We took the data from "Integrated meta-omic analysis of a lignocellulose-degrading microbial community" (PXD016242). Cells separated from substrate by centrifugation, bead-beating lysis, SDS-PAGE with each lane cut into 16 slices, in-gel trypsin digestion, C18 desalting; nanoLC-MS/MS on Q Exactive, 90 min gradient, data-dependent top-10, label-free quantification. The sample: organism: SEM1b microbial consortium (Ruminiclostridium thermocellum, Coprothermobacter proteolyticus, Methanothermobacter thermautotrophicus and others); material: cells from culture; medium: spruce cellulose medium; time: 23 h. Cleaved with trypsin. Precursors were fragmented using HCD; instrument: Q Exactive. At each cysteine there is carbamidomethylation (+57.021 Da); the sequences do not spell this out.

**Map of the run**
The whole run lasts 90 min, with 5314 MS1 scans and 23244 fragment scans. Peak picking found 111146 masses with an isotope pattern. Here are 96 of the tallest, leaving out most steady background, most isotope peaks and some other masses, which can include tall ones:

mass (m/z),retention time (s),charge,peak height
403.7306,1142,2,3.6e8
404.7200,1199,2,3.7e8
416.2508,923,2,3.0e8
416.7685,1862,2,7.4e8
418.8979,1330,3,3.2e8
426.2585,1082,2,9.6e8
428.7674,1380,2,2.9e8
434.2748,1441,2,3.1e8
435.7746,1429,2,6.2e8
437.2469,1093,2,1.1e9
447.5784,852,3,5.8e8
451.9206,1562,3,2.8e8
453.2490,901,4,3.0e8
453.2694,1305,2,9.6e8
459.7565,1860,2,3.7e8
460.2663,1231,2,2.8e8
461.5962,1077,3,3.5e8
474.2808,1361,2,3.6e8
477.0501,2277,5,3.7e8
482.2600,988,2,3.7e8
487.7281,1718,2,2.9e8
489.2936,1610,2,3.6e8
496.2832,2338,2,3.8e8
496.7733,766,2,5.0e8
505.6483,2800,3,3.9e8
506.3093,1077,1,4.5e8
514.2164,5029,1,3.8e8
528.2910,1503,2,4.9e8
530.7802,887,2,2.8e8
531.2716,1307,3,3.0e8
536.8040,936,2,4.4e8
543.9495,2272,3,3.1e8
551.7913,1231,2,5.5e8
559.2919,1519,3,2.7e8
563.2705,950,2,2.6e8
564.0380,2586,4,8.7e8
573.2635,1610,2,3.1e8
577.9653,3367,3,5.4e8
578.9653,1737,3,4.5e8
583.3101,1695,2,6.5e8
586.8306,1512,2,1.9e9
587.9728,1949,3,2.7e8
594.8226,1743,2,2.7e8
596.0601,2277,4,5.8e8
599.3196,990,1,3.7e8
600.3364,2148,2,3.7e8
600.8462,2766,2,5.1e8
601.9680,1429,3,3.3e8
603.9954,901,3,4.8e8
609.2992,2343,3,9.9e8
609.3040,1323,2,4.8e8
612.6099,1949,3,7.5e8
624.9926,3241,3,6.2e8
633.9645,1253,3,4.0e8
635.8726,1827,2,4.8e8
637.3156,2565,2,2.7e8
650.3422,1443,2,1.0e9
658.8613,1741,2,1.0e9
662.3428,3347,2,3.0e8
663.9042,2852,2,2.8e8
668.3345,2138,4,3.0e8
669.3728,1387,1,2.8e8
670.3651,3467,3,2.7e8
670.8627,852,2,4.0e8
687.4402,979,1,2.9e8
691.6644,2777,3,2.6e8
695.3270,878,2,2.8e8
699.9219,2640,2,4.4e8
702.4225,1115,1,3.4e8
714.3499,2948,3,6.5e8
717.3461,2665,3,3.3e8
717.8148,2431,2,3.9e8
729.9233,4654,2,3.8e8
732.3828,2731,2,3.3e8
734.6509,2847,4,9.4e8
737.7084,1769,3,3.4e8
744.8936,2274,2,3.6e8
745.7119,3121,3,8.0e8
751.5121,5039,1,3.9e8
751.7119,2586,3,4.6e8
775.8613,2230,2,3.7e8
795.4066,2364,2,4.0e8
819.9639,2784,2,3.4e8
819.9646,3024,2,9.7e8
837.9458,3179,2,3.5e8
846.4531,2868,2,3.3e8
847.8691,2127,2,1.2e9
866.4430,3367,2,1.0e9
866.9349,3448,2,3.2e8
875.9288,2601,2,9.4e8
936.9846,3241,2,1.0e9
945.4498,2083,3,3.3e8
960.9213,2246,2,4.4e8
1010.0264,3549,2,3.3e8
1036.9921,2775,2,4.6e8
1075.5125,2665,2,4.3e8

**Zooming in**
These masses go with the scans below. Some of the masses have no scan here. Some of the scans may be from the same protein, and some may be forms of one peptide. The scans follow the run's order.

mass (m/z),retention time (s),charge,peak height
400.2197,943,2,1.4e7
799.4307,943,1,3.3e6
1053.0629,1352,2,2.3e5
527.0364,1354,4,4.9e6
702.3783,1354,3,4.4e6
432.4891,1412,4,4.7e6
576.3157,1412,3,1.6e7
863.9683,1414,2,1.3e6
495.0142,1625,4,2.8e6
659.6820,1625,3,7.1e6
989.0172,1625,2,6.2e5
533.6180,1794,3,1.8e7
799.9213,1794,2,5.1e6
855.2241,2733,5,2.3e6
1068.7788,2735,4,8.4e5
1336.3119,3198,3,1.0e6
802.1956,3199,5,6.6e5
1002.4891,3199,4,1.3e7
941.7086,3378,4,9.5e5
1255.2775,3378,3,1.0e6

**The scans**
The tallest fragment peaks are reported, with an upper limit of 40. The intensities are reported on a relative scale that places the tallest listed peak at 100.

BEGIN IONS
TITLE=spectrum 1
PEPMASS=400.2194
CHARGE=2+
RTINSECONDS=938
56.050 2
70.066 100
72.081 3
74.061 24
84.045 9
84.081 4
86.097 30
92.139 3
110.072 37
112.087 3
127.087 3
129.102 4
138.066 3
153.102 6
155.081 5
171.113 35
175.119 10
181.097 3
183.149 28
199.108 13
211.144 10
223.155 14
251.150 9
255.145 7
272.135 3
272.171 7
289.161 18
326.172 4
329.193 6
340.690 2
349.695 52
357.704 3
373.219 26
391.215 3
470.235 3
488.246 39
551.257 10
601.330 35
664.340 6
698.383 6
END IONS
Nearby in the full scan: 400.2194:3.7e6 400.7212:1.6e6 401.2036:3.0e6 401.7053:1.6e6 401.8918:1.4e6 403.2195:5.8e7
Sequence: TPLDTPR - 0.99
Protein: Chorismate synthase (aroC, A3DDD8, Acetivibrio thermocellus)
Peak assignments: imm. P 70.07, a_1 74.06, imm. L/I 86.10, imm. R-NH3 112.09, a_2 171.11, y_1 175.12, b_2-H2O 181.10, internal PL-CO 183.15, b_2 199.11, internal PL 211.14, y_2-NH3 255.15, y_2 272.17, internal PLD 326.17, y_6-H2O++ 340.69, y_6++ 349.70, y_3 373.22, parent-H2O++ 391.22, y_4-H2O 470.24, y_4 488.25, y_5 601.33, y_6 698.38

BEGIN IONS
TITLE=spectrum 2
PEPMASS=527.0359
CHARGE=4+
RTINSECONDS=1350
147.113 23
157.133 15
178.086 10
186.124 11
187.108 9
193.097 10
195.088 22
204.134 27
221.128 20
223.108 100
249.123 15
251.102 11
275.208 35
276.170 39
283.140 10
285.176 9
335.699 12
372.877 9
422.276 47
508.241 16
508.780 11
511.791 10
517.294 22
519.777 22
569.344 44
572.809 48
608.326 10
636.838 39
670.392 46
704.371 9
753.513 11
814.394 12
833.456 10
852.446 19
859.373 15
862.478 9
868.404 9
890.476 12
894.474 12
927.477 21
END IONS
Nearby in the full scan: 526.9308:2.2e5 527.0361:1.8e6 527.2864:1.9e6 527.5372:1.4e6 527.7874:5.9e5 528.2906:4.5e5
Sequence: SYKEVVRPGQAGYTFFKK - 0.99
Protein: Chorismate synthase (aroC, A3DDD8, Acetivibrio thermocellus)
Peak assignments: y_1 147.11, internal TF-CO 221.13, a_2 223.11, internal TF 249.12, b_2 251.10, y_2 275.21, internal FK 276.17, internal PGQ 283.14, y_4++ 285.18, y_5++ 335.70, y_3 422.28, b_4 508.24, b_9++ 508.78, y_4 569.34, b_10++ 572.81, b_11++ 608.33, b_12++ 636.84, y_5 670.39, y_6 833.46, b_7 862.48, y_7 890.48

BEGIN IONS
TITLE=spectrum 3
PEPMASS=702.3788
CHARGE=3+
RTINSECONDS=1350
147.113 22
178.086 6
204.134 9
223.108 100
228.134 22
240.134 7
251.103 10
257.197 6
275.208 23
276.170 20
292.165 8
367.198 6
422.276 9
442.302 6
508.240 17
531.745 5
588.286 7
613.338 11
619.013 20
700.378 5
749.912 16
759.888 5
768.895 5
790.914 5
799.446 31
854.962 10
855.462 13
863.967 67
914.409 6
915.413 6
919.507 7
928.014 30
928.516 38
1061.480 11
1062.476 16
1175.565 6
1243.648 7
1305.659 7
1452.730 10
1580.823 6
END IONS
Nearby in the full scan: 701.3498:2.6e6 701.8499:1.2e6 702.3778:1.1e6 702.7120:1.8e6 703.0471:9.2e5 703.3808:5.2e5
The same neutral mass as scan 2, in a different charge state and at about the same time. Recurring here: that scan's b_2, b_4, y_1, y_2 and y_3.
Sequence: SYKEVVRPGQAGYTFFKK - 0.99
Protein: Chorismate synthase (aroC, A3DDD8, Acetivibrio thermocellus)
Peak assignments: y_1 147.11, a_2 223.11, b_2 251.10, y_2-H2O 257.20, y_2 275.21, internal FK 276.17, internal YK 292.17, y_3 422.28, b_4 508.24, y_16+++ 619.01, y_12++ 700.38, y_13++ 749.91, b_14-H2O++ 759.89, b_14++ 768.90, y_14++ 799.45, y_15-H2O++ 854.96, y_15-H2O++ isotope 855.46, y_15++ 863.97, y_16-NH3++ 919.51, y_16++ 928.01, y_16++ isotope 928.52, y_11 1243.65

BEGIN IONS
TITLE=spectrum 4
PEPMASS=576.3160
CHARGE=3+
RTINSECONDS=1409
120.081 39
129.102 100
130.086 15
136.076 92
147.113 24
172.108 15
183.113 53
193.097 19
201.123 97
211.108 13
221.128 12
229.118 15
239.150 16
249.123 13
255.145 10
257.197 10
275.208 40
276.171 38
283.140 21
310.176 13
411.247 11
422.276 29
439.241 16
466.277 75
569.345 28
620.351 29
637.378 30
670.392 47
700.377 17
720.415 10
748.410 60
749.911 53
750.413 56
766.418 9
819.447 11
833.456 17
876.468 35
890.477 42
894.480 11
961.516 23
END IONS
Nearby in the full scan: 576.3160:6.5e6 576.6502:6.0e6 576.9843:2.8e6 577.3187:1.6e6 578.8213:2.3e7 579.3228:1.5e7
Against scan 2, the neutral mass is about 378.19 Da lighter. The peaks in common include that scan's y_1, y_2, y_3, y_4, y_5, y_6 and y_7.
Sequence: EVVRPGQAGYTFFKK - 0.99
Protein: Chorismate synthase (aroC, A3DDD8, Acetivibrio thermocellus)
Peak assignments: imm. F 120.08, y_1-H2O 129.10, y_1-NH3 130.09, imm. Y 136.08, y_1 147.11, a_2 201.12, b_2-H2O 211.11, internal TF-CO 221.13, b_2 229.12, internal TF 249.12, y_2-H2O 257.20, y_2 275.21, internal FK 276.17, internal PGQ 283.14, b_3-H2O 310.18, y_3 422.28, internal RPGQ 439.24, b_4-H2O 466.28, y_4 569.35, b_6-H2O 620.35, y_5 670.39, y_12++ 700.38, b_7-H2O 748.41, y_13++ 749.91, y_13++ isotope 750.41, b_7 766.42, b_8-H2O 819.45, y_6 833.46, b_9-H2O 876.47, y_7 890.48, b_9 894.48, y_8 961.52

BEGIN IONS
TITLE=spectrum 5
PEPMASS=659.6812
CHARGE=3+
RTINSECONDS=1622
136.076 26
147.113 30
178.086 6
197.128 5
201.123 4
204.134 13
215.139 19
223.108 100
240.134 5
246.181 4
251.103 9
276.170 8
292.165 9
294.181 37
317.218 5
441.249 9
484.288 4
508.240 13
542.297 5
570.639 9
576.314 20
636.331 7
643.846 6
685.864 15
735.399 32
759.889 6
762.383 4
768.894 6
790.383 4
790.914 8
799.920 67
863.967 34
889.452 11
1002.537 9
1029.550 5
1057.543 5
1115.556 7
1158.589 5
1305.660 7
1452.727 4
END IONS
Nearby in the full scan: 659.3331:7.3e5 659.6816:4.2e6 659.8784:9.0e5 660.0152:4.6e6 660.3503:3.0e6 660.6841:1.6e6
Compared with scan 2, this peptide measures about 128.09 Da lighter. The peaks in common include that scan's b_2, b_4 and y_1. Shifted by that mass: that scan's y_3 to 294.18 (y_2 here), y_4 to 441.25 (y_3 here), y_5 to 542.30 (y_4 here), y_7 to 762.38 (y_6 here).
Sequence: SYKEVVRPGQAGYTFFK - 0.99
Protein: Chorismate synthase (aroC, A3DDD8, Acetivibrio thermocellus)
Peak assignments: imm. Y 136.08, y_1 147.11, a_2 223.11, b_2 251.10, y_2-H2O 276.17, internal YK 292.17, y_2 294.18, y_3 441.25, internal EVVR 484.29, b_4 508.24, y_4 542.30, y_15+++ 576.31, y_11++ 636.33, y_12++ 685.86, y_13++ 735.40, b_14-H2O++ 759.89, y_6 762.38, b_14++ 768.89, y_14-H2O++ 790.91, y_14++ 799.92, y_15++ 863.97, y_10 1115.56

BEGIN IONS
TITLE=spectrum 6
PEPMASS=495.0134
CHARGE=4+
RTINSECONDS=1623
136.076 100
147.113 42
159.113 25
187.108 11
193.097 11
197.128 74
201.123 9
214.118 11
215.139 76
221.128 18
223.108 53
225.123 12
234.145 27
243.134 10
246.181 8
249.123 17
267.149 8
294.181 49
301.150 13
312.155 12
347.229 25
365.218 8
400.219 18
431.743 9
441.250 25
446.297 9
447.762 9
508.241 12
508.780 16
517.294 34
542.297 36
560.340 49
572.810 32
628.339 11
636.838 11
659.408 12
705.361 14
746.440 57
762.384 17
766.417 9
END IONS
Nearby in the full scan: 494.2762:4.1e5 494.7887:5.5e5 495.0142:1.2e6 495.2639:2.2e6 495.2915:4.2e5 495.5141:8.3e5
The same neutral mass as scan 5, at another charge and at about the same time. The peaks in common include scan 5's b_4, y_1, y_2, y_3, y_4 and y_6.
Sequence: SYKEVVRPGQAGYTFFK - 0.99
Protein: Chorismate synthase (aroC, A3DDD8, Acetivibrio thermocellus)
Peak assignments: imm. Y 136.08, y_1 147.11, y_3++ 221.13, a_2 223.11, internal TF 249.12, y_2 294.18, b_7++ 431.74, y_3 441.25, b_4 508.24, b_9++ 508.78, y_4 542.30, b_10++ 572.81, b_12++ 636.84, y_5 705.36, y_6 762.38

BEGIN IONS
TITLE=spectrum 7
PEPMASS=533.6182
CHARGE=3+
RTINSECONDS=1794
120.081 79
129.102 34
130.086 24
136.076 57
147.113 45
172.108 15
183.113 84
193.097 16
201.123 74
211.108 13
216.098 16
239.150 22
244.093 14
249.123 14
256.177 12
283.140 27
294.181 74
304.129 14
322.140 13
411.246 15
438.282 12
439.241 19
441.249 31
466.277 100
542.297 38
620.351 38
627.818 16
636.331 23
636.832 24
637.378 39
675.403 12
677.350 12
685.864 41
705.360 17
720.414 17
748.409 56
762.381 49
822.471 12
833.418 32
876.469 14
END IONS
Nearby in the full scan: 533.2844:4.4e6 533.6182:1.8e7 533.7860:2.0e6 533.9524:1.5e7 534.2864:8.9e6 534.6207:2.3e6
Compared with scan 4, the neutral mass is about 128.09 Da lighter. The peaks in common include scan 4's y_1. Shifted by that mass: scan 4's y_3 to 294.18 (y_2 here), y_4 to 441.25 (y_3 here), y_5 to 542.30 (y_4 here), y_6 to 705.36 (y_5 here), y_7 to 762.38 (y_6 here).
Sequence: EVVRPGQAGYTFFK - 0.99
Protein: Chorismate synthase (aroC, A3DDD8, Acetivibrio thermocellus)
Peak assignments: imm. F 120.08, y_1-H2O 129.10, y_1-NH3 130.09, imm. Y 136.08, y_1 147.11, a_2 201.12, b_2-H2O 211.11, internal TF 249.12, internal VR 256.18, internal PGQ 283.14, y_2 294.18, internal GYT-H2O 304.13, internal GYT 322.14, internal RPGQ 439.24, y_3 441.25, b_4-H2O 466.28, y_4 542.30, b_6-H2O 620.35, y_11-NH3++ 627.82, y_11++ 636.33, y_11++ isotope 636.83, y_12-NH3++ 677.35, y_12++ 685.86, y_5 705.36, b_7-H2O 748.41, y_6 762.38, y_7 833.42, b_9-H2O 876.47

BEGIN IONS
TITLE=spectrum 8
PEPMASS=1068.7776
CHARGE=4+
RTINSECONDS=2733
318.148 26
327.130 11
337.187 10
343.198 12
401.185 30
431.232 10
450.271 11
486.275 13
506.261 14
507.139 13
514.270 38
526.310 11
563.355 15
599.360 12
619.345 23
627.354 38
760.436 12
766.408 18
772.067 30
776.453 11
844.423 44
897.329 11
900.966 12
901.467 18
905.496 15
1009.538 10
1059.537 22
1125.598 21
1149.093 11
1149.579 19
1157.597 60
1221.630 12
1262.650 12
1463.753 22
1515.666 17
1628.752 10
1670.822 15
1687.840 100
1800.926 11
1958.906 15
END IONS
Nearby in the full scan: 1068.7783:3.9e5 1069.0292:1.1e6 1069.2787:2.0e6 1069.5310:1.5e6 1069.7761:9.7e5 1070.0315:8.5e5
Sequence: DKVYIFSGVM(+15.99)EDDITTGAPVGM(+15.99)IIPNDVIEDEHINKHK - 0.90
Protein: Chorismate synthase (aroC, A3DDD8, Acetivibrio thermocellus)
Peak assignments: internal GM(+15.99)I 318.15, internal PND 327.13, b_3 343.20, internal PVGM(+15.99) 401.19, internal GM(+15.99)II 431.23, b_4 506.26, internal M(+15.99)EDD 507.14, internal PVGM(+15.99)I 514.27, y_4 526.31, b_5 619.35, internal PVGM(+15.99)II 627.35, b_6 766.41, y_20+++ 772.07, y_6 776.45, y_14++ 844.42, y_15++ 900.97, y_15++ isotope 901.47, y_7 905.50, b_9 1009.54, y_18++ 1059.54, y_20-CH4SO++ 1125.60, y_20-NH3++ 1149.09, y_20++ 1157.60, y_22++ 1221.63, y_10 1262.65, b_13 1515.67, b_14 1628.75, y_14-NH3 1670.82, y_14 1687.84, y_15 1800.93, b_18 1958.91

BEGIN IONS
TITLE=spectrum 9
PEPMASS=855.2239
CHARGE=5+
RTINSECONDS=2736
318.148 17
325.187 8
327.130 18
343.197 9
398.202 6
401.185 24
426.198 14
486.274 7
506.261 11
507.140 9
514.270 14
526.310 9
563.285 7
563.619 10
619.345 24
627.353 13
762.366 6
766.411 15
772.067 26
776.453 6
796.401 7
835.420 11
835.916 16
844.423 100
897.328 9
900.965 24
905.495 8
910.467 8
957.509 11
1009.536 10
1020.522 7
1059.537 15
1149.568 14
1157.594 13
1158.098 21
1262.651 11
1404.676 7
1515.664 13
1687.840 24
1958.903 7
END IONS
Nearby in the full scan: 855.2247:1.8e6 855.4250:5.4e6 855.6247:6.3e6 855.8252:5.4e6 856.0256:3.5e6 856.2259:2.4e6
The same neutral mass as scan 8, in a different charge state and at about the same time. Recurring here: that scan's y_7, y_10, y_14, y_14++, y_15++, y_18++, y_20++ and y_20+++.
Sequence: DKVYIFSGVM(+15.99)EDDITTGAPVGM(+15.99)IIPNDVIEDEHINKHK - 0.90
Protein: Chorismate synthase (aroC, A3DDD8, Acetivibrio thermocellus)
Peak assignments: internal GM(+15.99)I 318.15, b_3-H2O 325.19, internal PND 327.13, b_3 343.20, internal PVGM(+15.99) 401.19, internal PNDV 426.20, b_4 506.26, internal M(+15.99)EDD 507.14, internal PVGM(+15.99)I 514.27, y_4 526.31, y_14+++ 563.29, y_14+++ isotope 563.62, b_5 619.35, internal PVGM(+15.99)II 627.35, b_6 766.41, y_20+++ 772.07, y_6 776.45, y_14-NH3++ 835.92, y_14++ 844.42, y_15++ 900.97, y_7 905.50, b_8 910.47, y_16++ 957.51, b_9 1009.54, y_8 1020.52, y_18++ 1059.54, y_9 1149.57, y_20++ 1157.59, y_20++ isotope 1158.10, y_10 1262.65, b_13 1515.66, y_14 1687.84, b_18 1958.90

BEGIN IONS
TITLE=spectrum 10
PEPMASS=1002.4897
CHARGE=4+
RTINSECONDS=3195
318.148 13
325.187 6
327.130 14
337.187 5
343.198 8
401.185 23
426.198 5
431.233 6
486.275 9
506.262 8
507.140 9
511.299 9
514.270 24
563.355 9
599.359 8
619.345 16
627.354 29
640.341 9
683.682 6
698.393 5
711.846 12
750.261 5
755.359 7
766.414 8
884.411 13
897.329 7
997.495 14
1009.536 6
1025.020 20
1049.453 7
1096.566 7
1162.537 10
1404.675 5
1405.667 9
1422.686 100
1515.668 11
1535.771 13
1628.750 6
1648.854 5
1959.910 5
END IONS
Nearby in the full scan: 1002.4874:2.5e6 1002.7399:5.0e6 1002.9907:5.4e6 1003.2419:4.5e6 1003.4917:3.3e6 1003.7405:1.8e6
Against scan 8, this peptide measures about 265.15 Da lighter. Shared peaks include scan 8's b_3, b_4, b_5, b_6, b_9, b_13 and b_14. Shifted by that mass, divided by the ion's charge: scan 8's y_6 to 511.30 (y_4 here), y_7 to 640.34 (y_5 here), y_10 to 997.50 (y_8 here), y_14 to 1422.69 (y_12 here), y_14++ to 711.85 (y_12++ here).
Sequence: DKVYIFSGVM(+15.99)EDDITTGAPVGM(+15.99)IIPNDVIEDEHINK - 0.90
Protein: Chorismate synthase (aroC, A3DDD8, Acetivibrio thermocellus)
Peak assignments: internal GM(+15.99)I 318.15, b_3-H2O 325.19, internal PND 327.13, b_3 343.20, internal PVGM(+15.99) 401.19, internal PNDV 426.20, internal GM(+15.99)II 431.23, b_4 506.26, internal M(+15.99)EDD 507.14, y_4 511.30, internal PVGM(+15.99)I 514.27, b_5 619.35, internal PVGM(+15.99)II 627.35, y_5 640.34, y_18+++ 683.68, y_12++ 711.85, b_6 766.41, y_7 884.41, y_8 997.50, b_9 1009.54, y_18++ 1025.02, y_9 1096.57, y_12-H2O 1404.68, y_12-NH3 1405.67, y_12 1422.69, b_13 1515.67, y_13 1535.77, b_14 1628.75, y_14 1648.85

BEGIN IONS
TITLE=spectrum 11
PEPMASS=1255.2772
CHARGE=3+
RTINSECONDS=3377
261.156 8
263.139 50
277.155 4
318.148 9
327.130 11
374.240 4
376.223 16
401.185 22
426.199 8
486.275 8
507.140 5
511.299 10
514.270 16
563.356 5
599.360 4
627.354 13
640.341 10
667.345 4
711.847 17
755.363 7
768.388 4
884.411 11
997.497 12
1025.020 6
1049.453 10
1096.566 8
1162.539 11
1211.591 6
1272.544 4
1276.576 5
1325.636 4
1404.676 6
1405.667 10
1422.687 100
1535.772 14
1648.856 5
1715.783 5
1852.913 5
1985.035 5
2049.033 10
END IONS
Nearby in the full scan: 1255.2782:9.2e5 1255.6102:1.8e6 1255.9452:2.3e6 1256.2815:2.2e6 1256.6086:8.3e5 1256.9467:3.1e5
Relative to scan 10, this peptide measures about 243.12 Da lighter. Shared peaks include scan 10's y_7, y_8, y_9, y_12, y_12++, y_13, y_14 and y_18++. Shifted by that mass: that scan's b_4 to 263.14 (b_2 here), b_5 to 376.22 (b_3 here), b_13 to 1272.54 (b_11 here).
Sequence: VYIFSGVM(+15.99)EDDITTGAPVGM(+15.99)IIPNDVIEDEHINK - 0.99
Protein: Chorismate synthase (aroC, A3DDD8, Acetivibrio thermocellus)
Peak assignments: y_2 261.16, b_2 263.14, internal YI 277.16, internal GM(+15.99)I 318.15, internal PND 327.13, y_3 374.24, b_3 376.22, internal PVGM(+15.99) 401.19, internal PNDV 426.20, internal M(+15.99)EDD 507.14, y_4 511.30, internal PVGM(+15.99)I 514.27, internal PVGM(+15.99)II 627.35, y_5 640.34, b_6 667.35, y_12++ 711.85, y_6 755.36, y_13++ 768.39, y_7 884.41, y_8 997.50, y_18++ 1025.02, y_9 1096.57, y_10 1211.59, b_11 1272.54, y_11 1325.64, y_12-H2O 1404.68, y_12-NH3 1405.67, y_12 1422.69, y_13 1535.77, y_14 1648.86, b_16 1715.78, y_16 1852.91, y_18-CH4SO 1985.04, y_18 2049.03

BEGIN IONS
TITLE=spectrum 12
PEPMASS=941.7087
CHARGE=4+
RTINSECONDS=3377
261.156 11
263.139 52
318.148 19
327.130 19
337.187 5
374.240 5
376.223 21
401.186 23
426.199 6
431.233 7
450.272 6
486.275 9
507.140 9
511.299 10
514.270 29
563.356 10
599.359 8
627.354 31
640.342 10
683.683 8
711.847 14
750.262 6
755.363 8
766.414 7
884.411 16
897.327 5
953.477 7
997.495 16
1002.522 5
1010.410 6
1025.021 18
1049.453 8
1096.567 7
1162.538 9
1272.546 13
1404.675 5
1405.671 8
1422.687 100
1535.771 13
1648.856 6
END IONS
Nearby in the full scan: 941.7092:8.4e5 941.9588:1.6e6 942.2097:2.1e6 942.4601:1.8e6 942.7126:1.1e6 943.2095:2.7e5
The same neutral mass as scan 11, at another charge and at about the same time. Shared peaks include scan 11's y_7, y_8, y_9, y_12, y_12++, y_13, y_14 and y_18++.
Sequence: VYIFSGVM(+15.99)EDDITTGAPVGM(+15.99)IIPNDVIEDEHINK - 0.90
Protein: Chorismate synthase (aroC, A3DDD8, Acetivibrio thermocellus)
Peak assignments: y_2 261.16, b_2 263.14, internal GM(+15.99)I 318.15, internal PND 327.13, y_3 374.24, b_3 376.22, internal PVGM(+15.99) 401.19, internal PNDV 426.20, internal GM(+15.99)II 431.23, internal M(+15.99)EDD 507.14, y_4 511.30, internal PVGM(+15.99)I 514.27, internal PVGM(+15.99)II 627.35, y_5 640.34, y_18+++ 683.68, y_12++ 711.85, y_6 755.36, b_7 766.41, y_7 884.41, y_8 997.50, y_18++ 1025.02, y_9 1096.57, b_11 1272.55, y_12-H2O 1404.68, y_12-NH3 1405.67, y_12 1422.69, y_13 1535.77, y_14 1648.86

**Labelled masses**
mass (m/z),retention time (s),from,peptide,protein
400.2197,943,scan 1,TPLDTPR,aroC
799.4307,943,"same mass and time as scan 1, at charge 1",TPLDTPR,aroC
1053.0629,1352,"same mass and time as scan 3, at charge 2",SYKEVVRPGQAGYTFFKK,aroC
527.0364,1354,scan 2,SYKEVVRPGQAGYTFFKK,aroC
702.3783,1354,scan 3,SYKEVVRPGQAGYTFFKK,aroC
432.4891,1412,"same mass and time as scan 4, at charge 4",EVVRPGQAGYTFFKK,aroC
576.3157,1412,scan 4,EVVRPGQAGYTFFKK,aroC
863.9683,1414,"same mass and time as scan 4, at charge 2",EVVRPGQAGYTFFKK,aroC
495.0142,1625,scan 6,SYKEVVRPGQAGYTFFK,aroC
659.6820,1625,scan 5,SYKEVVRPGQAGYTFFK,aroC
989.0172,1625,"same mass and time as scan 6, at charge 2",SYKEVVRPGQAGYTFFK,aroC
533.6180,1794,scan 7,EVVRPGQAGYTFFK,aroC
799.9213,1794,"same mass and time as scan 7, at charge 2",EVVRPGQAGYTFFK,aroC
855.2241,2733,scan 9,DKVYIFSGVM(+15.99)EDDITTGAPVGM(+15.99)IIPNDVIEDEHINKHK,aroC
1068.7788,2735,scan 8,DKVYIFSGVM(+15.99)EDDITTGAPVGM(+15.99)IIPNDVIEDEHINKHK,aroC
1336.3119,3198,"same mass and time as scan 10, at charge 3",DKVYIFSGVM(+15.99)EDDITTGAPVGM(+15.99)IIPNDVIEDEHINK,aroC
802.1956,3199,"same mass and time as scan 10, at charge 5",DKVYIFSGVM(+15.99)EDDITTGAPVGM(+15.99)IIPNDVIEDEHINK,aroC
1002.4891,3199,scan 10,DKVYIFSGVM(+15.99)EDDITTGAPVGM(+15.99)IIPNDVIEDEHINK,aroC
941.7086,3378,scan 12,VYIFSGVM(+15.99)EDDITTGAPVGM(+15.99)IIPNDVIEDEHINK,aroC
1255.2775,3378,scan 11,VYIFSGVM(+15.99)EDDITTGAPVGM(+15.99)IIPNDVIEDEHINK,aroC

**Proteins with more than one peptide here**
- Scans 1, 2, 3, 4, 5, 6, 7, 8, 9, 10, 11 and 12: 8 peptides of Chorismate synthase (aroC, A3DDD8, Acetivibrio thermocellus). These scans cover residues 67-73 and 77-132 of its 394 residues.